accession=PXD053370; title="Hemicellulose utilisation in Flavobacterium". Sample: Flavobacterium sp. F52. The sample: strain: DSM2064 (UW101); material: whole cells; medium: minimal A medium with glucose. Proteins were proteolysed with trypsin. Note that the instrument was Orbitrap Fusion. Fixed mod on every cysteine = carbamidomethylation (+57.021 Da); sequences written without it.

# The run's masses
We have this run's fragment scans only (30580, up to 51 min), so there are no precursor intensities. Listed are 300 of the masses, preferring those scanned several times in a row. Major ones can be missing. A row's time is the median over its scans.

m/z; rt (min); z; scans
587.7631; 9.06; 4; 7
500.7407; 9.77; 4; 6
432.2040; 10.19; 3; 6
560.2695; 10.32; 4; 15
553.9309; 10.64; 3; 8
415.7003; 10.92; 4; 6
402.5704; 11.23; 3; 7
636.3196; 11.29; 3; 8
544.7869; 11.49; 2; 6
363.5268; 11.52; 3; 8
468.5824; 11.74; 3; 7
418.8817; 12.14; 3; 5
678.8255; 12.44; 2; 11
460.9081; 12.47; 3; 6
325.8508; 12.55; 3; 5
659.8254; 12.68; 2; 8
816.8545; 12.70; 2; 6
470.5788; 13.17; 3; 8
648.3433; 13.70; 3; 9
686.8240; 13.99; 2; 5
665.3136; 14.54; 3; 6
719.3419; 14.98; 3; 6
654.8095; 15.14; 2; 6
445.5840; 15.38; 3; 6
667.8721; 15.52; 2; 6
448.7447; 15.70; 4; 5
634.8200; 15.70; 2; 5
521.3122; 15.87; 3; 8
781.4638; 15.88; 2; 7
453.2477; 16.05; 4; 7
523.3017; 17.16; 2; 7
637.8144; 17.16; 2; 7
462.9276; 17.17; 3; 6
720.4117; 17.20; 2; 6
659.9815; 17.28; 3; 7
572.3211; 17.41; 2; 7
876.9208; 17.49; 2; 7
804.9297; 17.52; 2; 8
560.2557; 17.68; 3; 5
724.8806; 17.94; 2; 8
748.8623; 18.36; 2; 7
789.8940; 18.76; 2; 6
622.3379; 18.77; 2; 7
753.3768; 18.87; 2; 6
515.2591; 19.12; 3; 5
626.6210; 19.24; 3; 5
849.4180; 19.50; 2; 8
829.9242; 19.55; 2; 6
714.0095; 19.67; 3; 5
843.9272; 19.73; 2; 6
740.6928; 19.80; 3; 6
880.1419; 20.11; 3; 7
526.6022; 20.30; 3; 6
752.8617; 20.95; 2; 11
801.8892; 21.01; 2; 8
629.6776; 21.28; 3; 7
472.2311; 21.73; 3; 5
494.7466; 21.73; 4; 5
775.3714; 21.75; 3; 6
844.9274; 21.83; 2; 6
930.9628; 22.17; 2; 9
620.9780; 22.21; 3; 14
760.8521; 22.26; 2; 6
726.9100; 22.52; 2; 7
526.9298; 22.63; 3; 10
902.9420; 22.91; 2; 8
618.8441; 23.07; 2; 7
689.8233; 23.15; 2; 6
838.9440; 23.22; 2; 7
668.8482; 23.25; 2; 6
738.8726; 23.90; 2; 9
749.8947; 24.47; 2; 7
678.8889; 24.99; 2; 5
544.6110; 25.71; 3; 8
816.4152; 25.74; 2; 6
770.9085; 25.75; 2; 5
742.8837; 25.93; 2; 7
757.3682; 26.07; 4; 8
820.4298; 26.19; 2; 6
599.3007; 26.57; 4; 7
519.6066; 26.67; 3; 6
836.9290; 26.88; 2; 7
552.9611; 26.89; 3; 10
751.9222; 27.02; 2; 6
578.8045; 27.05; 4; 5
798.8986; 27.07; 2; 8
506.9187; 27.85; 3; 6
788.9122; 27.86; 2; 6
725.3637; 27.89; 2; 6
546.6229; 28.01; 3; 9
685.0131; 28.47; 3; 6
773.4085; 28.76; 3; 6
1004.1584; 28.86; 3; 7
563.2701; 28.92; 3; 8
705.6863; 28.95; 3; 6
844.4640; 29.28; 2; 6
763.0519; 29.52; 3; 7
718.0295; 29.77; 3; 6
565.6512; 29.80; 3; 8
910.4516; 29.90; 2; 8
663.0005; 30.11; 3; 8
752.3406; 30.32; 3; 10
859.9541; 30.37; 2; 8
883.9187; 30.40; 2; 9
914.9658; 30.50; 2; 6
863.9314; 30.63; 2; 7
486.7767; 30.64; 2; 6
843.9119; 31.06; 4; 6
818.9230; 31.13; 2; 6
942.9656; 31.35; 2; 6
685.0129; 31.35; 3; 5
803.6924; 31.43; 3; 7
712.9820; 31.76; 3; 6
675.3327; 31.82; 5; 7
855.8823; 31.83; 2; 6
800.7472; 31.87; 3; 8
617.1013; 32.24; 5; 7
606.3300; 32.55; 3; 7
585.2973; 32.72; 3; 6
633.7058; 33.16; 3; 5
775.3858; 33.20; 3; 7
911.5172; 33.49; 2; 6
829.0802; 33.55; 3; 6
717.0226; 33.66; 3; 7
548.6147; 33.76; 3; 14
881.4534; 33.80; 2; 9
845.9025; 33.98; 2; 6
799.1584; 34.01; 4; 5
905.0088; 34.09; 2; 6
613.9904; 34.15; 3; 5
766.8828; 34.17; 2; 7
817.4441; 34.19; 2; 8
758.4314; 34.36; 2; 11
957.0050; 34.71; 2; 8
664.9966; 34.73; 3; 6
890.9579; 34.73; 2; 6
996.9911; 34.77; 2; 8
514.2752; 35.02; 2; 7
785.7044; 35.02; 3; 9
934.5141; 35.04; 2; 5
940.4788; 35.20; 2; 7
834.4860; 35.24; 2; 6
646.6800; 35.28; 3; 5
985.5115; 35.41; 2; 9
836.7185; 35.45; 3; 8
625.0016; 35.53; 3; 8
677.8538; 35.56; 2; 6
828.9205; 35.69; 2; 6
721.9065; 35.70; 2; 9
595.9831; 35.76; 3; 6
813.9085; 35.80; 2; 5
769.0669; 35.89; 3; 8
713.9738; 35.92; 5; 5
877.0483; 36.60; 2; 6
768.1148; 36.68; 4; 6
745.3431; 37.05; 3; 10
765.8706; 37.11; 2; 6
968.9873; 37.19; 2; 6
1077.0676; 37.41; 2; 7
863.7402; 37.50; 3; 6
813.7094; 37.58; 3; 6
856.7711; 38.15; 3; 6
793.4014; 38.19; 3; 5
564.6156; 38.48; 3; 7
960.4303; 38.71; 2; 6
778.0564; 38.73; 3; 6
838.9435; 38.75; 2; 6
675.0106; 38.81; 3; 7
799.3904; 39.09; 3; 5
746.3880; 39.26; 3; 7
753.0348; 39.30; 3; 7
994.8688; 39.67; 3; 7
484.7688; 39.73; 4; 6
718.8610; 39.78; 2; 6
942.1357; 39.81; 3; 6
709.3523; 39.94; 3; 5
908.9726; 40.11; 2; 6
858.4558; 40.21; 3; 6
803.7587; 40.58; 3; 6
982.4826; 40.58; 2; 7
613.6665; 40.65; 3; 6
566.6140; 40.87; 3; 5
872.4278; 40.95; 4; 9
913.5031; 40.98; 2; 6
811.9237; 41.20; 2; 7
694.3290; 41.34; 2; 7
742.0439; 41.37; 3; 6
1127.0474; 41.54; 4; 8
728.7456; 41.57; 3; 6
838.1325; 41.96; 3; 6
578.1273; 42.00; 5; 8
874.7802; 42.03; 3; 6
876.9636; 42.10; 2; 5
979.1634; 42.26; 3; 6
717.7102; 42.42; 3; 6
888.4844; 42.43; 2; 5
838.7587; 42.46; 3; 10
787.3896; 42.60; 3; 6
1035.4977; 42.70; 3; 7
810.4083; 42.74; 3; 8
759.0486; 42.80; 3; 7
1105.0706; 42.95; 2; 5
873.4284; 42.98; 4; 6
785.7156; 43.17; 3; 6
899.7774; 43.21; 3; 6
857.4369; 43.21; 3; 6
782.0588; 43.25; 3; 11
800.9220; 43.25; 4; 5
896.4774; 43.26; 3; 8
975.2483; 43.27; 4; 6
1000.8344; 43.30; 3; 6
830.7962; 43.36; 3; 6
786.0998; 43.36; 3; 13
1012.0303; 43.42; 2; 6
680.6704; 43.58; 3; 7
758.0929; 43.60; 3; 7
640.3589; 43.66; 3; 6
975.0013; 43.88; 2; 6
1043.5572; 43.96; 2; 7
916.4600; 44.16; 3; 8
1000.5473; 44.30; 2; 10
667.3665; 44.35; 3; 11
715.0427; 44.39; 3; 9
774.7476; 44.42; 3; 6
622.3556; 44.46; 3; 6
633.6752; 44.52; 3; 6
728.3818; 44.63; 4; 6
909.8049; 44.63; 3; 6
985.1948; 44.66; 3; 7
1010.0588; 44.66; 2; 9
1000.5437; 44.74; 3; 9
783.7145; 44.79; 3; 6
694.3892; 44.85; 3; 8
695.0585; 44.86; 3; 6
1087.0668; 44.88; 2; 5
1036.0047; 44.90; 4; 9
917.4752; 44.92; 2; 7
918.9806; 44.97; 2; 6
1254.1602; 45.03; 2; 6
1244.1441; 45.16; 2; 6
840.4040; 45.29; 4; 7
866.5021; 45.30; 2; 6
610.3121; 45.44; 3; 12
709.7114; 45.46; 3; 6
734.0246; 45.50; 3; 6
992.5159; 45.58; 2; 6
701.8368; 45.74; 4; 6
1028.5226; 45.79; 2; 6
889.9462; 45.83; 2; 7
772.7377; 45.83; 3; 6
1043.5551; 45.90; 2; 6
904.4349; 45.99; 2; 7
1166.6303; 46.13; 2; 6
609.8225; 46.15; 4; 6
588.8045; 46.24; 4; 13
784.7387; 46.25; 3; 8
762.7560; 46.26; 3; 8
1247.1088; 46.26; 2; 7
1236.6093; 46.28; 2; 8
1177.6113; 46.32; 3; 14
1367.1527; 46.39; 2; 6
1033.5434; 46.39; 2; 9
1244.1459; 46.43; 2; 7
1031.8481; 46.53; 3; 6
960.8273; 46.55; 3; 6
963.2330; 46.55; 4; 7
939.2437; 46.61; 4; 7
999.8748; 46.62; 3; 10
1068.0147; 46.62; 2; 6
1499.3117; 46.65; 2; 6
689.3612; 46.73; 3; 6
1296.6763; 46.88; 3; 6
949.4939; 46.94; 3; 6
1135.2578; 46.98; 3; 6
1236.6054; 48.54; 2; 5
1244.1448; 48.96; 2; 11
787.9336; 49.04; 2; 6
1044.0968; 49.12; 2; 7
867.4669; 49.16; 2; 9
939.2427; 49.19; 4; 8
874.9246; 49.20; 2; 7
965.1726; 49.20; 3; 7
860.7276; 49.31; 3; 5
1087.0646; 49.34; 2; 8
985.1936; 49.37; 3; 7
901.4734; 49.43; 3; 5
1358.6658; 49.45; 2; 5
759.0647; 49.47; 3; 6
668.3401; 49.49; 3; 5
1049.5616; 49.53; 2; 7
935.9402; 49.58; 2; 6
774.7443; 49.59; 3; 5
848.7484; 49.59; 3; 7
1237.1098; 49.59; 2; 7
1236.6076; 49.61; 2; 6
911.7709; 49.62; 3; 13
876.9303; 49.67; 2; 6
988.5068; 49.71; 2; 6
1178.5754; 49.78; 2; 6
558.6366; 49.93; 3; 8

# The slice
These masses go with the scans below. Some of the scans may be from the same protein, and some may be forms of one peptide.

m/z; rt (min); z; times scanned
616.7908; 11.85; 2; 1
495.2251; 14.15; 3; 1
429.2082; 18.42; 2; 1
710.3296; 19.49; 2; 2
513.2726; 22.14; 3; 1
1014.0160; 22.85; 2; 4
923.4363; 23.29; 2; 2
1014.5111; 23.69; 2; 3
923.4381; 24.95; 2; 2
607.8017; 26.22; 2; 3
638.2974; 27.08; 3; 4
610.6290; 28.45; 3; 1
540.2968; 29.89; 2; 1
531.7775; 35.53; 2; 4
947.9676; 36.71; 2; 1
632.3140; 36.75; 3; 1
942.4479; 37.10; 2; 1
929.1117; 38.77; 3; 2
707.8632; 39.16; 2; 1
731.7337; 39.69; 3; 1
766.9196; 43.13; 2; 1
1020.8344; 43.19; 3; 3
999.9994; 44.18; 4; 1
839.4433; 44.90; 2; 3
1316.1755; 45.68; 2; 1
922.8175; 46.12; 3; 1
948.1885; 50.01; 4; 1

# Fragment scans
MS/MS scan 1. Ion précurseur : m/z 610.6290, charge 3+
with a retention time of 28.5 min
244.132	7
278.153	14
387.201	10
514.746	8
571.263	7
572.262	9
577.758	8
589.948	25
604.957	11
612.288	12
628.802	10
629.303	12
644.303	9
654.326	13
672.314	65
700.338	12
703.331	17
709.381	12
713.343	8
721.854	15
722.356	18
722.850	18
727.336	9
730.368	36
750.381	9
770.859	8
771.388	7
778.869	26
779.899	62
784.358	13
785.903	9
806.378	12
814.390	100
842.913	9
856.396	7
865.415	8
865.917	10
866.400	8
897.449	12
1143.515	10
Labelled peaks: y2 +MK 278.153; y5 +VNY 654.326; y7 +DK 897.449; y8 2+ +M 514.746; y9 +D 1143.515; y9 2+ 572.262; y10 2+ +L 628.802; y11 2+ +S 672.314; y12 2+ +V 721.854; y13 2+ +N 778.869; y14 2+ +A 814.390; y12-NH3 2+ 713.343; y15-NH3 2+ 856.396; b12-H2O 2+ 629.303; parent-NH3 3+ 604.957; y12 2+ isotope 722.356
Matches:
- TTANVSLDMDKVNYMK | 0.99

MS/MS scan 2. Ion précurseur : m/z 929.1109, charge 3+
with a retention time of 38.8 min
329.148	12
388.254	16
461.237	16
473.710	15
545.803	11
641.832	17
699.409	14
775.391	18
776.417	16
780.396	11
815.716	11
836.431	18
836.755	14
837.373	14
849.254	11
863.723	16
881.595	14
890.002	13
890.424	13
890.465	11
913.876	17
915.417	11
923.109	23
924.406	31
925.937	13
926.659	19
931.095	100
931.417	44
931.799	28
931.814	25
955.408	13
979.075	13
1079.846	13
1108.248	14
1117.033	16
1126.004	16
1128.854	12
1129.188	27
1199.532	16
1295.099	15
Labelled peaks: y3 +QIK 388.254; b4 461.237; b7 +KGE 775.391; b8 +D 890.424; b19 2+ 1126.004; b20 2+ +F 1199.532; parent-H2O 3+ 923.109
Matches:
- VVFDKGEDKVYGMNENFDYFQIK | 0.60
- none of these | 0.40

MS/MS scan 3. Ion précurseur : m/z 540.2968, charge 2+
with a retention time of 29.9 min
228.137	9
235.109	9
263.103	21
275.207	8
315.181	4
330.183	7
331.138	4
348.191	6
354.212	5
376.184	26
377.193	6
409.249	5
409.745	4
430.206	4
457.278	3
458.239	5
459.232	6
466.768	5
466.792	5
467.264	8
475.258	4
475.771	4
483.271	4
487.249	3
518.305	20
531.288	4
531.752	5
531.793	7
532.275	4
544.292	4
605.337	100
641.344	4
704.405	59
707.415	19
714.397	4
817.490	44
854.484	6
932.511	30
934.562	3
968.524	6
Labelled peaks: y2 +KK 275.207; y4 +GW 518.305; y5 +S 605.337; y6 +V 704.405; y7 +L 817.490; y7 2+ 409.249; y8 +D 932.511; y8 2+ 466.768; b2 +FD 263.103; b3 +L 376.184; b4 +V 475.258; b8-H2O 2+ 458.239; a2 235.109; a3 348.191; parent-H2O 2+ 531.288; internal WK 315.181; internal SGW 331.138; internal VSGW 430.206; internal SGWK 459.232
Matches:
- FDLVSGWKK | 0.99

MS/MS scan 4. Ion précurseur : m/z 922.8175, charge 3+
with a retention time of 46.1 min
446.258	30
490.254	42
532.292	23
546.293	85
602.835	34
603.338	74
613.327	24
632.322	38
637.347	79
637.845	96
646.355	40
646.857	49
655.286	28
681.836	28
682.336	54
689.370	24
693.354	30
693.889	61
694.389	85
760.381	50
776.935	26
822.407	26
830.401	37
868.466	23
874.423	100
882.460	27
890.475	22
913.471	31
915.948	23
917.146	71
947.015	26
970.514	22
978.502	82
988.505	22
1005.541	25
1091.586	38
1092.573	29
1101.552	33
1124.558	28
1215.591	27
Labelled peaks: y4 446.258; y6 +AD 632.322; y7 +Q 760.381; y8 +N 874.423; y10 +NL 1101.552; y11 +N 1215.591; y12 2+ +F 681.836; b8 822.407; b10 +GV 978.502; b11 +I 1091.586; b11 2+ 546.293; b12 2+ +L 602.835; b13 2+ +S 646.355; b17 2+ 890.475; b18 2+ +L 947.015; b13-H2O 2+ 637.347; b13-NH3 2+ 637.845; b14-H2O 2+ 693.889; b14-NH3 2+ 694.389; parent-NH3 3+ 917.146; b13 2+ isotope 646.857
Matches:
- NAVAEHSLGVILSLFNNLNQADAEVK | 0.99

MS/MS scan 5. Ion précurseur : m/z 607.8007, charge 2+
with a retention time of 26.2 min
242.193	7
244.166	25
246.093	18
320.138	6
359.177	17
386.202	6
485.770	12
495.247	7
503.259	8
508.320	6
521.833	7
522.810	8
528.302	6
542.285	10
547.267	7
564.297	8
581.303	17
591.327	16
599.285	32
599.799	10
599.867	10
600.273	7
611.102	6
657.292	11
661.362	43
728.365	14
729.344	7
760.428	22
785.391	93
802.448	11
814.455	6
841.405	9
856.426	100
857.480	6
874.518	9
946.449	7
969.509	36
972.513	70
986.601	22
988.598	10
Labelled peaks: y4 581.303; y5 +F 728.365; y6 +G 785.391; y7 +A 856.426; y8 +I 969.509; y9 2+ +N 542.285; b2 +MN 246.093; b3 +I 359.177; parent-NH3 2+ 599.285
Matches:
- MNIAGFYDRK | 0.99

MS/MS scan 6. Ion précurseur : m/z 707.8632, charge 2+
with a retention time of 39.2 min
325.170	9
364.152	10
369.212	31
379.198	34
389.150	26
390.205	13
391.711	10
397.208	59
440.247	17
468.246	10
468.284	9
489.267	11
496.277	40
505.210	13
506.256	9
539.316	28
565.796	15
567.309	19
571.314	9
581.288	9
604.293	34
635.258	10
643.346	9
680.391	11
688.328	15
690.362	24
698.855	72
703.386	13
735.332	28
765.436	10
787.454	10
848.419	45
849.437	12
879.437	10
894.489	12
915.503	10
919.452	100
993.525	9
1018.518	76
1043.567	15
Labelled peaks: y7 915.503; y8 +Q 1043.567; parent-H2O 2+ 698.855
Matches:
- HSFQEWLQLAR | 0.60
- none of these | 0.40

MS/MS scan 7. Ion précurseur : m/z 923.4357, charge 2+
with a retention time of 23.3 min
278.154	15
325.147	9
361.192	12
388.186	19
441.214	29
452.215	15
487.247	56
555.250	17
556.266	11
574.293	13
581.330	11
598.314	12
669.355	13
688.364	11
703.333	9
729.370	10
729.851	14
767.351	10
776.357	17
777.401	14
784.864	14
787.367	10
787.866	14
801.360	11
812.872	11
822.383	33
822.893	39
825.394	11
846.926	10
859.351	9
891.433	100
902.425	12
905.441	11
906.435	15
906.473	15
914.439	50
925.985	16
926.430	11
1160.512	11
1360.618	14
Against scan 1, this peptide measures about 15.99 Da heavier. The peaks in common include scan 1's y2. Shifted by that mass, divided by the ion's charge: that scan's y12 2+ to 729.851, y14 2+ to 822.383.
Labelled peaks: y2 +MK 278.154; y3 +Y 441.214; y4 +N 555.250; y12 2+ 729.851; y14 2+ +AN 822.383; b4 388.186; b5 +V 487.247; b6 +S 574.293; b13 2+ 703.333; b14 2+ +Y 784.864; b6-H2O 556.266; b7-H2O 669.355; b14-NH3 2+ 776.357; parent-CH4SO 2+ 891.433; parent-H2O 2+ 914.439
Matches:
- TTANVSLDM(ox)DKVNYMK | 0.90

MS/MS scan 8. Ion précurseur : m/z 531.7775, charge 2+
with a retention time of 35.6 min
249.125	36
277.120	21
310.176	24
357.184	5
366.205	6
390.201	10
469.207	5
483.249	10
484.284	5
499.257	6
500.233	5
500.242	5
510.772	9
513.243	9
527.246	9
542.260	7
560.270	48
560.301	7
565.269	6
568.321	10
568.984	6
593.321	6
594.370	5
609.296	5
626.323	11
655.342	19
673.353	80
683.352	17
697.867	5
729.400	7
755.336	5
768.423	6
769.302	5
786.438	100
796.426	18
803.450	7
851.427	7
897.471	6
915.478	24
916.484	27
Labelled peaks: y2 +YK 310.176; y4 +SY 560.270; y5 +L 673.353; y6 +I 786.438; y7 +E 915.478; b2 +FE 277.120; b3 +I 390.201; y4-H2O 542.260; y5-H2O 655.342; y6-H2O 768.423; y7-H2O 897.471; a2 249.125; internal LSYY 527.246; y7 isotope 916.484
Matches:
- FEILSYYK | 0.99

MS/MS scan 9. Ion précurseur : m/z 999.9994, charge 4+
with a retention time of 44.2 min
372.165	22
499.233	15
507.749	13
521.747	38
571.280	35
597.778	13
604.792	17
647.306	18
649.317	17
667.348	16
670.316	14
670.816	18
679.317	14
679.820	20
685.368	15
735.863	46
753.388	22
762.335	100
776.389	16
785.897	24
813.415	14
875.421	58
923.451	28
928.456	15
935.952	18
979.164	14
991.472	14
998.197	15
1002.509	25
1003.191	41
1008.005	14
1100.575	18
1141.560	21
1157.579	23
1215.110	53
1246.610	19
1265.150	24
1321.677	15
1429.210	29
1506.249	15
Labelled peaks: y6 647.306; y7 +D 762.335; y8 +L 875.421; y11 2+ +YGL 604.792; y14 2+ +PIS 753.388; y19 2+ 1008.005; y22 2+ +DAI 1157.579; b3 +SHF 372.165; b6 +LSI 685.368; b7 +Q 813.415; b8 +D 928.456; b9 2+ +N 521.747; b10 +V 1141.560; b10 2+ 571.280; b12 2+ +SE 679.317; b13 2+ +L 735.863; b23 2+ 1246.610; b6-H2O 667.348; b12-H2O 2+ 670.316; b12-NH3 2+ 670.816; b14-H2O 2+ 776.389; b12 2+ isotope 679.820
Matches:
- SHFLSIQDNVSELVNDAIGIHTTPISYGLLDSGNQNK | 0.90

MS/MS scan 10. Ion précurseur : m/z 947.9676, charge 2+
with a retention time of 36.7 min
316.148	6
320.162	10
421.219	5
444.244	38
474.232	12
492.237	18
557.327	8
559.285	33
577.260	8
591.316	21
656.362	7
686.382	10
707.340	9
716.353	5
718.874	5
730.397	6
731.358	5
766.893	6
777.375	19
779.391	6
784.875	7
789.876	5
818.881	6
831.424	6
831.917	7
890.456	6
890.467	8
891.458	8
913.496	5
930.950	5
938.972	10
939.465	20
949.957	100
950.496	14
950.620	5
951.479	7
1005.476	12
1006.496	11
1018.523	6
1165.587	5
Labelled peaks: y4 559.285; y8 1005.476; b4 492.237; b5 +V 591.316; b7 +DA 777.375; b8 +L 890.467; b9 +Q 1018.523; b10 +F 1165.587; b4-H2O 474.232; parent-H2O 2+ 938.972; parent-NH3 2+ 939.465; internal SEKV 444.244
Matches:
- FSEKVDALQFGNPWEK | 0.90

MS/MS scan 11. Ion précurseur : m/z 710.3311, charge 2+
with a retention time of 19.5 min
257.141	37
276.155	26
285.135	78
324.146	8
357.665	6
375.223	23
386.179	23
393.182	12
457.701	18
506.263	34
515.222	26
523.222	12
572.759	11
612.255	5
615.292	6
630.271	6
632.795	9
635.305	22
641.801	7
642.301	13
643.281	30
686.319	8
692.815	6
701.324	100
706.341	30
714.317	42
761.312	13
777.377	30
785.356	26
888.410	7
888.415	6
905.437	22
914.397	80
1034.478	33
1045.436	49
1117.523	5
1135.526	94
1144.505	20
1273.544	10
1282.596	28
Labelled peaks: y2 +EK 276.155; y3 +V 375.223; y4 +M 506.263; y5 +E 635.305; y6 +A 706.341; y7 +A 777.377; y8 +Q 905.437; y9 +E 1034.478; y10 +T 1135.526; y11 +F 1282.596; y11 2+ 641.801; b2 +HF 285.135; b3 +T 386.179; b4 +E 515.222; b5 +Q 643.281; b6 +A 714.317; b6 2+ 357.665; b7 +A 785.356; b7 2+ 393.182; b8 +E 914.397; b8 2+ 457.701; b9 +M 1045.436; b9 2+ 523.222; b10 +V 1144.505; b10 2+ 572.759; b11 +E 1273.544; y8-NH3 888.415; y10-H2O 1117.523; y11-H2O 2+ 632.795; a2 257.141; a6 686.319; parent-H2O 2+ 701.324
Matches:
- HFTEQAAEMVEK | 0.99

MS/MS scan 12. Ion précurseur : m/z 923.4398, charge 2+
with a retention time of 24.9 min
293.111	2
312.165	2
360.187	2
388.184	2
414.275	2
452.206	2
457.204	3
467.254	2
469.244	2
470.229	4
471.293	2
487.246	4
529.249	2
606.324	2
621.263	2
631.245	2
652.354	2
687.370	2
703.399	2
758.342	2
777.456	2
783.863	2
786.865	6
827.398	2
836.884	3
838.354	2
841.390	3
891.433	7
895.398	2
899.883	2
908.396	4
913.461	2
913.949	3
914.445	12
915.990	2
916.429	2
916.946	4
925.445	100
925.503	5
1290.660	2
Labelled peaks: y13 2+ 786.865; b4 388.184; b5 +V 487.246; b7 +SL 687.370; b5-H2O 469.244; b5-NH3 470.229; b15-H2O 2+ 841.390; a4 360.187; parent-H2O 2+ 914.445
Matches:
- TTANVSLDM(ox)DKVNYMK | 0.45
- TTANVSLDMDKVNYM(ox)K | 0.45

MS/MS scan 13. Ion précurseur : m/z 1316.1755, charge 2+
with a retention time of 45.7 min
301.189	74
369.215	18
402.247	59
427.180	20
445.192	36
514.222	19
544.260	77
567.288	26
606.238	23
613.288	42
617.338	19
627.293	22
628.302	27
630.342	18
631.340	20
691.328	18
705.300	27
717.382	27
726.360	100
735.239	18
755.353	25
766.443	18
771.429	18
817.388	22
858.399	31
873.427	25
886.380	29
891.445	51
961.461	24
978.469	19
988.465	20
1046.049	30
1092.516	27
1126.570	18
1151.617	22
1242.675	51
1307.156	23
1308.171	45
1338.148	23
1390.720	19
Labelled peaks: y3 +LNR 402.247; y6 +TDV 717.382; y11 1242.675; b4 445.192; b5 +V 544.260; b8 +SIF 891.445; b9 +S 978.469; b11 +GG 1092.516; b4-H2O 427.180; b6-H2O 613.288; b7-H2O 726.360; b8-H2O 873.427; parent-H2O 2+ 1307.156
Matches:
- SDEIVSIFSGGPSIPVTDLTDVLNR | 0.90

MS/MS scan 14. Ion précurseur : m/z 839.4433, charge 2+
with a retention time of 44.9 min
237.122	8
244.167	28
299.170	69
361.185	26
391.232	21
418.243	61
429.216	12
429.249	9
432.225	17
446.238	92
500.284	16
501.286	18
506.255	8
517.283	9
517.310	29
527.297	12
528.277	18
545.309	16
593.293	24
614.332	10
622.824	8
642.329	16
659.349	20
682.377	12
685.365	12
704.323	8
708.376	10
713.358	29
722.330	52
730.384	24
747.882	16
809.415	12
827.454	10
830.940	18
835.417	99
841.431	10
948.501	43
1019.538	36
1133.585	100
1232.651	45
Labelled peaks: y2 +PK 244.167; y3 +F 391.232; y4 +D 506.255; y5 +S 593.293; y6 +E 722.330; y7 +L 835.417; y8 +L 948.501; y9 +A 1019.538; y10 +N 1133.585; y11 +V 1232.651; b3 +ALN 299.170; b4 +F 446.238; b5 +V 545.309; b6 +N 659.349; b7 +A 730.384; y6-H2O 704.323; b4-NH3 429.216; b5-H2O 527.297; b5-NH3 528.277; b6-NH3 642.329; b7-NH3 713.358; a4 418.243; a5 517.310; parent-NH3 2+ 830.940; internal NFV 361.185; internal FVNA 432.225
Matches:
- ALNFVNALLESDFPK | 0.99

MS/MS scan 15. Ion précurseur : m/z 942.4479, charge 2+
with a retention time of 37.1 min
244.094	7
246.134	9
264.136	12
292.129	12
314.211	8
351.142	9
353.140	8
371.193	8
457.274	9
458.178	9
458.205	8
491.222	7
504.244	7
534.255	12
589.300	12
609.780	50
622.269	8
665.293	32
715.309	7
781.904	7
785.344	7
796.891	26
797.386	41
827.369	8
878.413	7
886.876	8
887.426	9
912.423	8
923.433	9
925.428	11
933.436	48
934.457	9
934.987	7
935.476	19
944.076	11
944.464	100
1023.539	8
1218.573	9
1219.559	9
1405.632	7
Labelled peaks: y7 923.433; y14 2+ 796.891; y15 2+ +Y 878.413; b2 +QY 292.129; a2 264.136; parent-H2O 2+ 933.436; y14 2+ isotope 797.386
Matches:
- QYPDGTSLVYSNWTPR | 0.60
- none of these | 0.40

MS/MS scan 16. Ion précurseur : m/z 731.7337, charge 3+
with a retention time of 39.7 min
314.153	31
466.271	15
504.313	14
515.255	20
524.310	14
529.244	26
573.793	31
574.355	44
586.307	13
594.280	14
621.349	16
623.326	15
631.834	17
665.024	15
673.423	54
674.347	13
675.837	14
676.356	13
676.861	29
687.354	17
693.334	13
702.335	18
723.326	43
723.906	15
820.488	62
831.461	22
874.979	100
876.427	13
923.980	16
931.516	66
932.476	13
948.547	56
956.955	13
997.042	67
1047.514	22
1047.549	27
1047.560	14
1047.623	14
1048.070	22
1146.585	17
Labelled peaks: y5 574.355; y6 +V 673.423; y7 +F 820.488; y8 +Q 948.547; y9 +V 1047.623; y9 2+ 524.310; y15 2+ 831.461; y16 2+ +S 874.979; y17 2+ +L 931.516; y17 3+ 621.349; y18 2+ +M 997.042; y18 3+ 665.024; y19 2+ +T 1047.560; b10 1047.514; b11 +V 1146.585; b11 2+ 573.793; b12 2+ +V 623.326; b13 2+ +Q 687.354; y8-NH3 2+ 466.271; b3-H2O 314.153; b10-H2O 2+ 515.255; y19 2+ isotope 1048.070
Matches:
- VTMLSGDKTNVVQFVADKLK | 0.99

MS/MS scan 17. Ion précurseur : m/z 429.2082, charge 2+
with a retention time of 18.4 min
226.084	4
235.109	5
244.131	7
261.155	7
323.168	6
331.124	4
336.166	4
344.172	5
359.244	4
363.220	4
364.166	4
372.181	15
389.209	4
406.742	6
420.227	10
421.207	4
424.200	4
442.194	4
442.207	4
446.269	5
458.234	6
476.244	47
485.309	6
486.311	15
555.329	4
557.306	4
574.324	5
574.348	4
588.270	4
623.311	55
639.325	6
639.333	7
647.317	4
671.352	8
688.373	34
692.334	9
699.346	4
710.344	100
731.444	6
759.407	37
Labelled peaks: y2 +NK 261.155; y3 +Q 389.209; y4 +S 476.244; y5 +F 623.311; y6 +S 710.344; b2 +FS 235.109; y2-NH3 244.131; y4-H2O 458.234; y6-H2O 692.334; b3-H2O 364.166
Matches:
- FSFSQNK | 0.99

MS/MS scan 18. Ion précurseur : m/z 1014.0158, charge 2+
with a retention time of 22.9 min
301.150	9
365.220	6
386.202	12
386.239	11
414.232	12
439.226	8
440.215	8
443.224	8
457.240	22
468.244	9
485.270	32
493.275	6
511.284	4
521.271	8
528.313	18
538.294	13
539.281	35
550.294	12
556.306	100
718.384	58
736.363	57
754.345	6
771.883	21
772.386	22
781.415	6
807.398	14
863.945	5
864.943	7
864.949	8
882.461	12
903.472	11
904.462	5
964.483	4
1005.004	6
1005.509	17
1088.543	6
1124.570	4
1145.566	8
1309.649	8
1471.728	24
Labelled peaks: y3 +FAK 365.220; y5 +GA 493.275; y6 +G 550.294; y8 +PA 718.384; y10 +GQ 903.472; y12 +GQ 1088.543; y13 +G 1145.566; y16 +PQT 1471.728; y16 2+ 736.363; y17 2+ +A 771.883; y18 2+ +A 807.398; y19 2+ +I 863.945; y21 2+ +SN 964.483; b3 +VSN 301.150; b4 +I 414.232; b5 +A 485.270; b6 +A 556.306; b8 +PQ 781.415; b9 +T 882.461; b12 +GGQ 1124.570; b14 +GQ 1309.649; b5-NH3 468.244; b6-H2O 538.294; b6-NH3 539.281; a4 386.239; a6 528.313; parent-H2O 2+ 1005.004; parent-NH3 2+ 1005.509; internal SNIA 386.202; y17 2+ isotope 772.386
Matches:
- VSNIAAPQTGGQGQPAGGAFAK | 0.99

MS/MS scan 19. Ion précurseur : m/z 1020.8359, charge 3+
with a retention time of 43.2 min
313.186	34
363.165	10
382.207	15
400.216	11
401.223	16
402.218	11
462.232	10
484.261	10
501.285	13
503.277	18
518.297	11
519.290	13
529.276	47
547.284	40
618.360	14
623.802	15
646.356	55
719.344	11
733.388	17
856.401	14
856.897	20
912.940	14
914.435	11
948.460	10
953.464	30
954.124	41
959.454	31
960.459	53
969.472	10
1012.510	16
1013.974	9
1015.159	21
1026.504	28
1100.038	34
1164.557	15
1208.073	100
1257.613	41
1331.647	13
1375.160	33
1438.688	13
Labelled peaks: y4 503.277; y6 +DT 719.344; y10 2+ 623.802; y14 2+ 856.401; y15 2+ +I 912.940; y16 2+ +L 969.472; y17 2+ +N 1026.504; y18 2+ +F 1100.038; y19 2+ +E 1164.557; y20 2+ +S 1208.073; y21 2+ +V 1257.613; y24 2+ +QSF 1438.688; y24 3+ 959.454; b3 +ALQ 313.186; b4 +S 400.216; b5 +F 547.284; b6 +V 646.356; b7 +S 733.388; b4-H2O 382.207; b5-H2O 529.276; a5 519.290; a6 618.360; parent-NH3 3+ 1015.159; internal QSF 363.165; internal QSFV 462.232; y14 2+ isotope 856.897
Matches:
- ALQSFVSEFNLINYSTHIYNDTNIEK | 0.99

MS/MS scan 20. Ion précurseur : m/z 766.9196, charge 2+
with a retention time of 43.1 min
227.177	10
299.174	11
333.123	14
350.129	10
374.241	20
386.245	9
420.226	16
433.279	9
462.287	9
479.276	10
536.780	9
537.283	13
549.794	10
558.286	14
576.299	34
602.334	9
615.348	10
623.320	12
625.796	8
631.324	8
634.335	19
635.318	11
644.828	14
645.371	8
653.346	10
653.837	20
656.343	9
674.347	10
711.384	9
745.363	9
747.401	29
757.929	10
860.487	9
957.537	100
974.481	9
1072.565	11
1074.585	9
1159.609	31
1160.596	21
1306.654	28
Labelled peaks: y3 +SWK 420.226; y6 +IVD 747.401; y7 +I 860.487; y8 +P 957.537; y8 2+ 479.276; y9 +D 1072.565; y9 2+ 536.780; y10 +S 1159.609; y11 +F 1306.654; y11 2+ 653.837; b2 +LI 227.177; b3 +F 374.241; b5 +SD 576.299; y11-H2O 2+ 644.828; b5-H2O 558.286; parent-H2O 2+ 757.929
Matches:
- LIFSDPIIVDSWK | 0.99

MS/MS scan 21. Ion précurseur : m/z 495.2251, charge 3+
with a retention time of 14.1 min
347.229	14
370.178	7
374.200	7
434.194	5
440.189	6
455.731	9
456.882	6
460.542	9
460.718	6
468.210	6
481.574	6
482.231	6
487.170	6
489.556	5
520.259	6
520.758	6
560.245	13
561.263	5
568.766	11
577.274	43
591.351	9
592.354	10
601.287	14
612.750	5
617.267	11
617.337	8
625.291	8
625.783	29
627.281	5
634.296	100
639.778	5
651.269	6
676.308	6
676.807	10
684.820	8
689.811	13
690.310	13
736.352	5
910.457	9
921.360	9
Labelled peaks: y3 +SLK 347.229; y6 2+ +RED 374.200; y7 +Y 910.457; y7 2+ 455.731; y8 2+ +E 520.259; y9 2+ +N 577.274; y10 2+ +N 634.296; y11 2+ +T 684.820; y11 3+ 456.882; b10 2+ 612.750; y9-NH3 2+ 568.766; y10-H2O 2+ 625.291; y10-NH3 2+ 625.783; y11-NH3 2+ 676.308; parent-NH3 3+ 489.556; y8 2+ isotope 520.758
Matches:
- DTNNEYREDSLK | 0.99

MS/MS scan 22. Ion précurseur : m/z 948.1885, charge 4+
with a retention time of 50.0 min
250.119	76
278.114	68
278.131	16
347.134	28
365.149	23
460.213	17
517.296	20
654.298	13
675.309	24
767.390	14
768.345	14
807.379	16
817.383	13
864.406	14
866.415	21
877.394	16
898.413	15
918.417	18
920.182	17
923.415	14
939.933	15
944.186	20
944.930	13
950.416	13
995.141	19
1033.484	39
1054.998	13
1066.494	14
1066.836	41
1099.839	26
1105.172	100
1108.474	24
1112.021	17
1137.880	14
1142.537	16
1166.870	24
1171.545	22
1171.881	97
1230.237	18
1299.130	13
Labelled peaks: y6 654.298; y7 +L 767.390; y29 3+ 1066.494; y31 3+ +ID 1142.537; y32 3+ +S 1171.545; b2 +NY 278.114; b3 +S 365.149; y8-H2O 864.406; b3-H2O 347.134; b4-H2O 460.213; a2 250.119; y29 3+ isotope 1066.836
Matches:
- NYSIDTNGSEIFVQNAEIHTHSYISSDLGMGAYR | 0.60
- none of these | 0.40

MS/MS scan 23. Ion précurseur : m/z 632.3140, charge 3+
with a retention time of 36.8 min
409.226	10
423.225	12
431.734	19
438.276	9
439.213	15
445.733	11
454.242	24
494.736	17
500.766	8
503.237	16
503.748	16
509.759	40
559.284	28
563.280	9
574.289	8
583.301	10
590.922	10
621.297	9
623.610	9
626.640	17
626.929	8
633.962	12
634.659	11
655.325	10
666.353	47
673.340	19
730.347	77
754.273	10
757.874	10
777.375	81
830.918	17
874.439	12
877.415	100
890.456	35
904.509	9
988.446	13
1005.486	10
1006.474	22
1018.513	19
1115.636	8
Same neutral mass as scan 10, at another charge and at about the same time. The peaks in common include that scan's b7, b8, b9, y4 and y8.
Labelled peaks: y4 559.284; y5 +N 673.340; y6 +G 730.347; y7 +F 877.415; y7 2+ 439.213; y8 +Q 1005.486; y8 2+ 503.237; y14 2+ 830.918; y15 2+ +S 874.439; b7 777.375; b8 +L 890.456; b8 2+ 445.733; b9 +Q 1018.513; b9 2+ 509.759; b10 2+ +F 583.301; y5-H2O 655.325; y8-NH3 988.446; y8-NH3 2+ 494.736; y13-NH3 2+ 757.874; b5-NH3 574.289; b9-H2O 2+ 500.766; parent-NH3 3+ 626.640
Matches:
- FSEKVDALQFGNPWEK | 0.99

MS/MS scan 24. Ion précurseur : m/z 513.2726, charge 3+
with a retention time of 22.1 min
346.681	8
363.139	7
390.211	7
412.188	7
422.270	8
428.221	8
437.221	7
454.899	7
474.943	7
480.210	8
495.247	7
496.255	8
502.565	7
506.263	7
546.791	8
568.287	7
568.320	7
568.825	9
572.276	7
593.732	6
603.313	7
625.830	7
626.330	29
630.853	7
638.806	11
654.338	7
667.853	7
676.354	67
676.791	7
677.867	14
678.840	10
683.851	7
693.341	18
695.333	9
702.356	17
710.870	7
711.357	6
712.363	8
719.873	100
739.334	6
Labelled peaks: y3 +FKK 422.270; y9 2+ 568.320; y10 2+ +D 625.830; y11 2+ +T 676.354; y12 2+ +S 719.873; y11-NH3 2+ 667.853; y12-H2O 2+ 710.870; y12-NH3 2+ 711.357; y9 2+ isotope 568.825
Matches:
- VSTDDDKIEIFKK | 0.90

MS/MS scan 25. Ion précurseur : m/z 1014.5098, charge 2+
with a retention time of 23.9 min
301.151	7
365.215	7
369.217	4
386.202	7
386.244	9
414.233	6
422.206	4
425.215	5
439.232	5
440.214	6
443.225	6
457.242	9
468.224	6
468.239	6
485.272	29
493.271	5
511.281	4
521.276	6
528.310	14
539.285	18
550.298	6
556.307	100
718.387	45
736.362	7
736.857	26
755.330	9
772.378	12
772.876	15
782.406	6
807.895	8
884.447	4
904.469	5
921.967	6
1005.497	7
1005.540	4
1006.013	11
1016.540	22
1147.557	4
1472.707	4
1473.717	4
Relative to scan 18, the neutral mass is about 0.99 Da heavier. The peaks in common include scan 18's b3, b4, b5, b6, y3, y5, y6 and y8. Shifted by that mass, divided by the ion's charge: that scan's b8 to 782.406, y16 to 1472.707, y16 2+ to 736.857, y17 2+ to 772.378, y18 2+ to 807.895.
Labelled peaks: y3 +FAK 365.215; y5 +GA 493.271; y6 +G 550.298; y8 +PA 718.387; y16 1472.707; y16 2+ 736.857; y17 2+ +A 772.378; y18 2+ +A 807.895; b3 +VSN 301.151; b4 +I 414.233; b5 +A 485.272; b6 +A 556.307; b8 +PQ(deam) 782.406; b5-NH3 468.239; b6-NH3 539.285; a6 528.310; parent-H2O 2+ 1005.497; internal SNIA 386.202; y17 2+ isotope 772.876; y16 isotope 1473.717
Matches:
- VSNIAAPQ(deam)TGGQGQPAGGAFAK | 0.55
- VSNIAAPQTGGQGQ(deam)PAGGAFAK | 0.15
- VSNIAAPQTGGQ(deam)GQPAGGAFAK | 0.15
- none of these | 0.15

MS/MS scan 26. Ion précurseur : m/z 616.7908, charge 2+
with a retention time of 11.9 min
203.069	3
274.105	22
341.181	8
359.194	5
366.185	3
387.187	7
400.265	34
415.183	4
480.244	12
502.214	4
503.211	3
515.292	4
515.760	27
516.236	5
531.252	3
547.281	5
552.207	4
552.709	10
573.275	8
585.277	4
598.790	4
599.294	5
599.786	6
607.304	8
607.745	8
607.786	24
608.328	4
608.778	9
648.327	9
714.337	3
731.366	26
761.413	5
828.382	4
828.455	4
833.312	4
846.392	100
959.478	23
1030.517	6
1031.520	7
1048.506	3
Labelled peaks: y3 +PKR 400.265; y4 +D 515.292; y6 +DT 731.366; y6 2+ 366.185; y7 +D 846.392; y8 +I 959.478; y8 2+ 480.244; y9 +A 1030.517; y9 2+ 515.760; y10 2+ +D 573.275; b2 +SD 203.069; b3 +A 274.105; b4 +I 387.187; b5 +D 502.214; b8 +DTD 833.312; y6-NH3 714.337; y7-H2O 828.382; y7-NH3 2+ 415.183; a4 359.194; parent-H2O 2+ 607.786; internal DPK 341.181; y9 isotope 1031.520
Matches:
- SDAIDDTDPKR | 0.99

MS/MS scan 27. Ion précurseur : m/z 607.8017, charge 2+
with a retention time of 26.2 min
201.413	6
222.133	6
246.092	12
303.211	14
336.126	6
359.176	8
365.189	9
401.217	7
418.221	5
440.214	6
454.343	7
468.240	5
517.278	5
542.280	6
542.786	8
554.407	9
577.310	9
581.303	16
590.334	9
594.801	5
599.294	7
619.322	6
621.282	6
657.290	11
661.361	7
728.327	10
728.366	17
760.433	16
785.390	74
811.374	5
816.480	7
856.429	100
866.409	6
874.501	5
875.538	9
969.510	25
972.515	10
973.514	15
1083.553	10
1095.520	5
Same precursor as scan 5 and at about the same time. Recurring here: that scan's b2, b3, y4, y5, y6, y7, y8 and y9 2+.
Labelled peaks: y2 +RK 303.211; y4 +YD 581.303; y5 +F 728.366; y6 +G 785.390; y7 +A 856.429; y8 +I 969.510; y9 +N 1083.553; y9 2+ 542.280; b2 +MN 246.092; b3 +I 359.176; y3-NH3 401.217; parent-NH3 2+ 599.294; y9 2+ isotope 542.786
Matches:
- MNIAGFYDRK | 0.99

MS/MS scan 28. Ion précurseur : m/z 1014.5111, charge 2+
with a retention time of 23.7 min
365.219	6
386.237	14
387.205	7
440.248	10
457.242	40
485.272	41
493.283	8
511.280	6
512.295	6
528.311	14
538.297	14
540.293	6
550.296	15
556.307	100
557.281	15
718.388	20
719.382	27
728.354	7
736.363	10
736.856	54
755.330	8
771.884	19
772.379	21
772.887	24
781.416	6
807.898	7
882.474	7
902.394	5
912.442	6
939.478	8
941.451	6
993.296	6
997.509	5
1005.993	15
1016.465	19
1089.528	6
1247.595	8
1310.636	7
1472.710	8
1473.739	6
Labelled peaks: y3 +FAK 365.219; y5 +GA 493.283; y6 +G 550.296; y8 +PA 718.388; y12 1089.528; y14 +TG 1247.595; y16 +PQ 1472.710; y16 2+ 736.856; y17 2+ +A 772.379; y18 2+ +A 807.898; b5 485.272; b6 +A 556.307; b8 +PQ 781.416; b9 +T 882.474; b10 +G 939.478; b14 1310.636; y16-NH3 2+ 728.354; y20-H2O 2+ 912.442; b6-H2O 538.297; a6 528.311; parent-NH3 2+ 1005.993; y17 2+ isotope 772.887
Matches:
- VSNIAAPQTGGQGQ(deam)PAGGAFAK | 0.50
- VSNIAAPQTGGQ(deam)GQPAGGAFAK | 0.40
- none of these | 0.10

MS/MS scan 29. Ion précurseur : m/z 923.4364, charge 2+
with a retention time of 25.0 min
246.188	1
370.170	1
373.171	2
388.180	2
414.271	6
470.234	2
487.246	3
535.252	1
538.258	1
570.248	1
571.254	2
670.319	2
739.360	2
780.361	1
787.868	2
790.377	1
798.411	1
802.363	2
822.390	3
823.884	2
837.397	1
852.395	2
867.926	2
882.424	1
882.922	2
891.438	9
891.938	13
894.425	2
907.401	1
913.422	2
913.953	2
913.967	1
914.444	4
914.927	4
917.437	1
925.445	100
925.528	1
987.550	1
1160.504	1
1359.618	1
The same precursor as scan 7, but 2 min later. A modification may sit on another residue here, which would move the fragments between the two sites. The peaks in common include that scan's b4, b5 and y14 2+.
Labelled peaks: y4 571.254; y5 +V 670.319; y6 +K 798.411; y11 1359.618; y14 2+ +ANV 822.390; b4 388.180; b5 +V 487.246; b4-H2O 370.170; parent-CH4SO 2+ 891.438; parent-NH3 2+ 914.927; parent-CH4SO 2+ isotope 891.938
Matches:
- TTANVSLDMDKVNYM(ox)K | 0.90

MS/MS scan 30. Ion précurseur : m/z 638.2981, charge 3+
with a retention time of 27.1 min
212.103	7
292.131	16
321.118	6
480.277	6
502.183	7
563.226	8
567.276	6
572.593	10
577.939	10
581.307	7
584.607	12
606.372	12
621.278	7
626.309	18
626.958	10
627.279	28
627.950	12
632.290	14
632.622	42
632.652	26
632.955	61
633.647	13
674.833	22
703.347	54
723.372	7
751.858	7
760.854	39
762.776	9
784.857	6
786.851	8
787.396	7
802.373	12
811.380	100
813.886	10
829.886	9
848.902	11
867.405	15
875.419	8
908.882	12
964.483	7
Labelled peaks: y5 606.372; y8 +END 964.483; y10 2+ +TW 626.309; y11 2+ +P 674.833; y12 2+ +G 703.347; y13 2+ +D 760.854; y14 2+ +T 811.380; y15 2+ +Q 875.419; b2 +YQ 292.131; y9-NH3 2+ 567.276; y13-H2O 2+ 751.858; y14-H2O 2+ 802.373; parent-H2O 3+ 632.290; parent-NH3 3+ 632.622; parent-NH3 3+ isotope 632.955
Matches:
- YQTDGPTWENDKVGFR | 0.99

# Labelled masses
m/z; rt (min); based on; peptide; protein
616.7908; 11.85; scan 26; SDAIDDTDPKR; -
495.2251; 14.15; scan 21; DTNNEYREDSLK; -
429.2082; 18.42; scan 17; FSFSQNK; HmuY protein (A0AAC9GIJ9)
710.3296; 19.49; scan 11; HFTEQAAEMVEK; -
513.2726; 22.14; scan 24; VSTDDDKIEIFKK; -
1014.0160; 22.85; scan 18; VSNIAAPQTGGQGQPAGGAFAK; HmuY protein (A0AAC9GIJ9)
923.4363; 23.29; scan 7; TTANVSLDM(ox)DKVNYMK; -
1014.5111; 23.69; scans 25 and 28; VSNIAAPQ(deam)TGGQGQPAGGAFAK (site uncertain); HmuY protein (A0AAC9GIJ9)
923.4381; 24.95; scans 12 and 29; TTANVSLDMDKVNYM(ox)K; -
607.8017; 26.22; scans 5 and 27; MNIAGFYDRK; -
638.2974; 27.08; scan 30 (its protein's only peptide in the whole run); YQTDGPTWENDKVGFR; DUF4861 domain-containing protein (A0A444VVB7) (rests on one peptide)
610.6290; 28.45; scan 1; TTANVSLDMDKVNYMK; -
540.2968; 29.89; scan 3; FDLVSGWKK; Glycosyltransferase (A0AA94EXS4)
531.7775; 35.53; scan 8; FEILSYYK; HmuY protein (A0AAC9GIJ9)
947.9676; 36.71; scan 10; FSEKVDALQFGNPWEK; -
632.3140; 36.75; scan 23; FSEKVDALQFGNPWEK; -
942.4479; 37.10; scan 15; QYPDGTSLVYSNWTPR (uncertain); -
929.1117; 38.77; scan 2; VVFDKGEDKVYGMNENFDYFQIK (uncertain); -
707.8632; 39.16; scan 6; HSFQEWLQLAR (uncertain); -
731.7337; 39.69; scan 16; VTMLSGDKTNVVQFVADKLK; -
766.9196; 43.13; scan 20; LIFSDPIIVDSWK; -
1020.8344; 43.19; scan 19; ALQSFVSEFNLINYSTHIYNDTNIEK; -
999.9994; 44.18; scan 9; SHFLSIQDNVSELVNDAIGIHTTPISYGLLDSGNQNK; -
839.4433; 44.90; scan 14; ALNFVNALLESDFPK; -
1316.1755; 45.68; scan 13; SDEIVSIFSGGPSIPVTDLTDVLNR; -
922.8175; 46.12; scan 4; NAVAEHSLGVILSLFNNLNQADAEVK; -
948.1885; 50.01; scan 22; NYSIDTNGSEIFVQNAEIHTHSYISSDLGMGAYR (uncertain); -

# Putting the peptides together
- Scans 8, 17, 18, 25 and 28: 3 peptides of HmuY protein (BB050_02274, A0AAC9GIJ9, Flavobacterium anhuiense). These scans cover residues 37-65 and 170-177 of its 206 residues.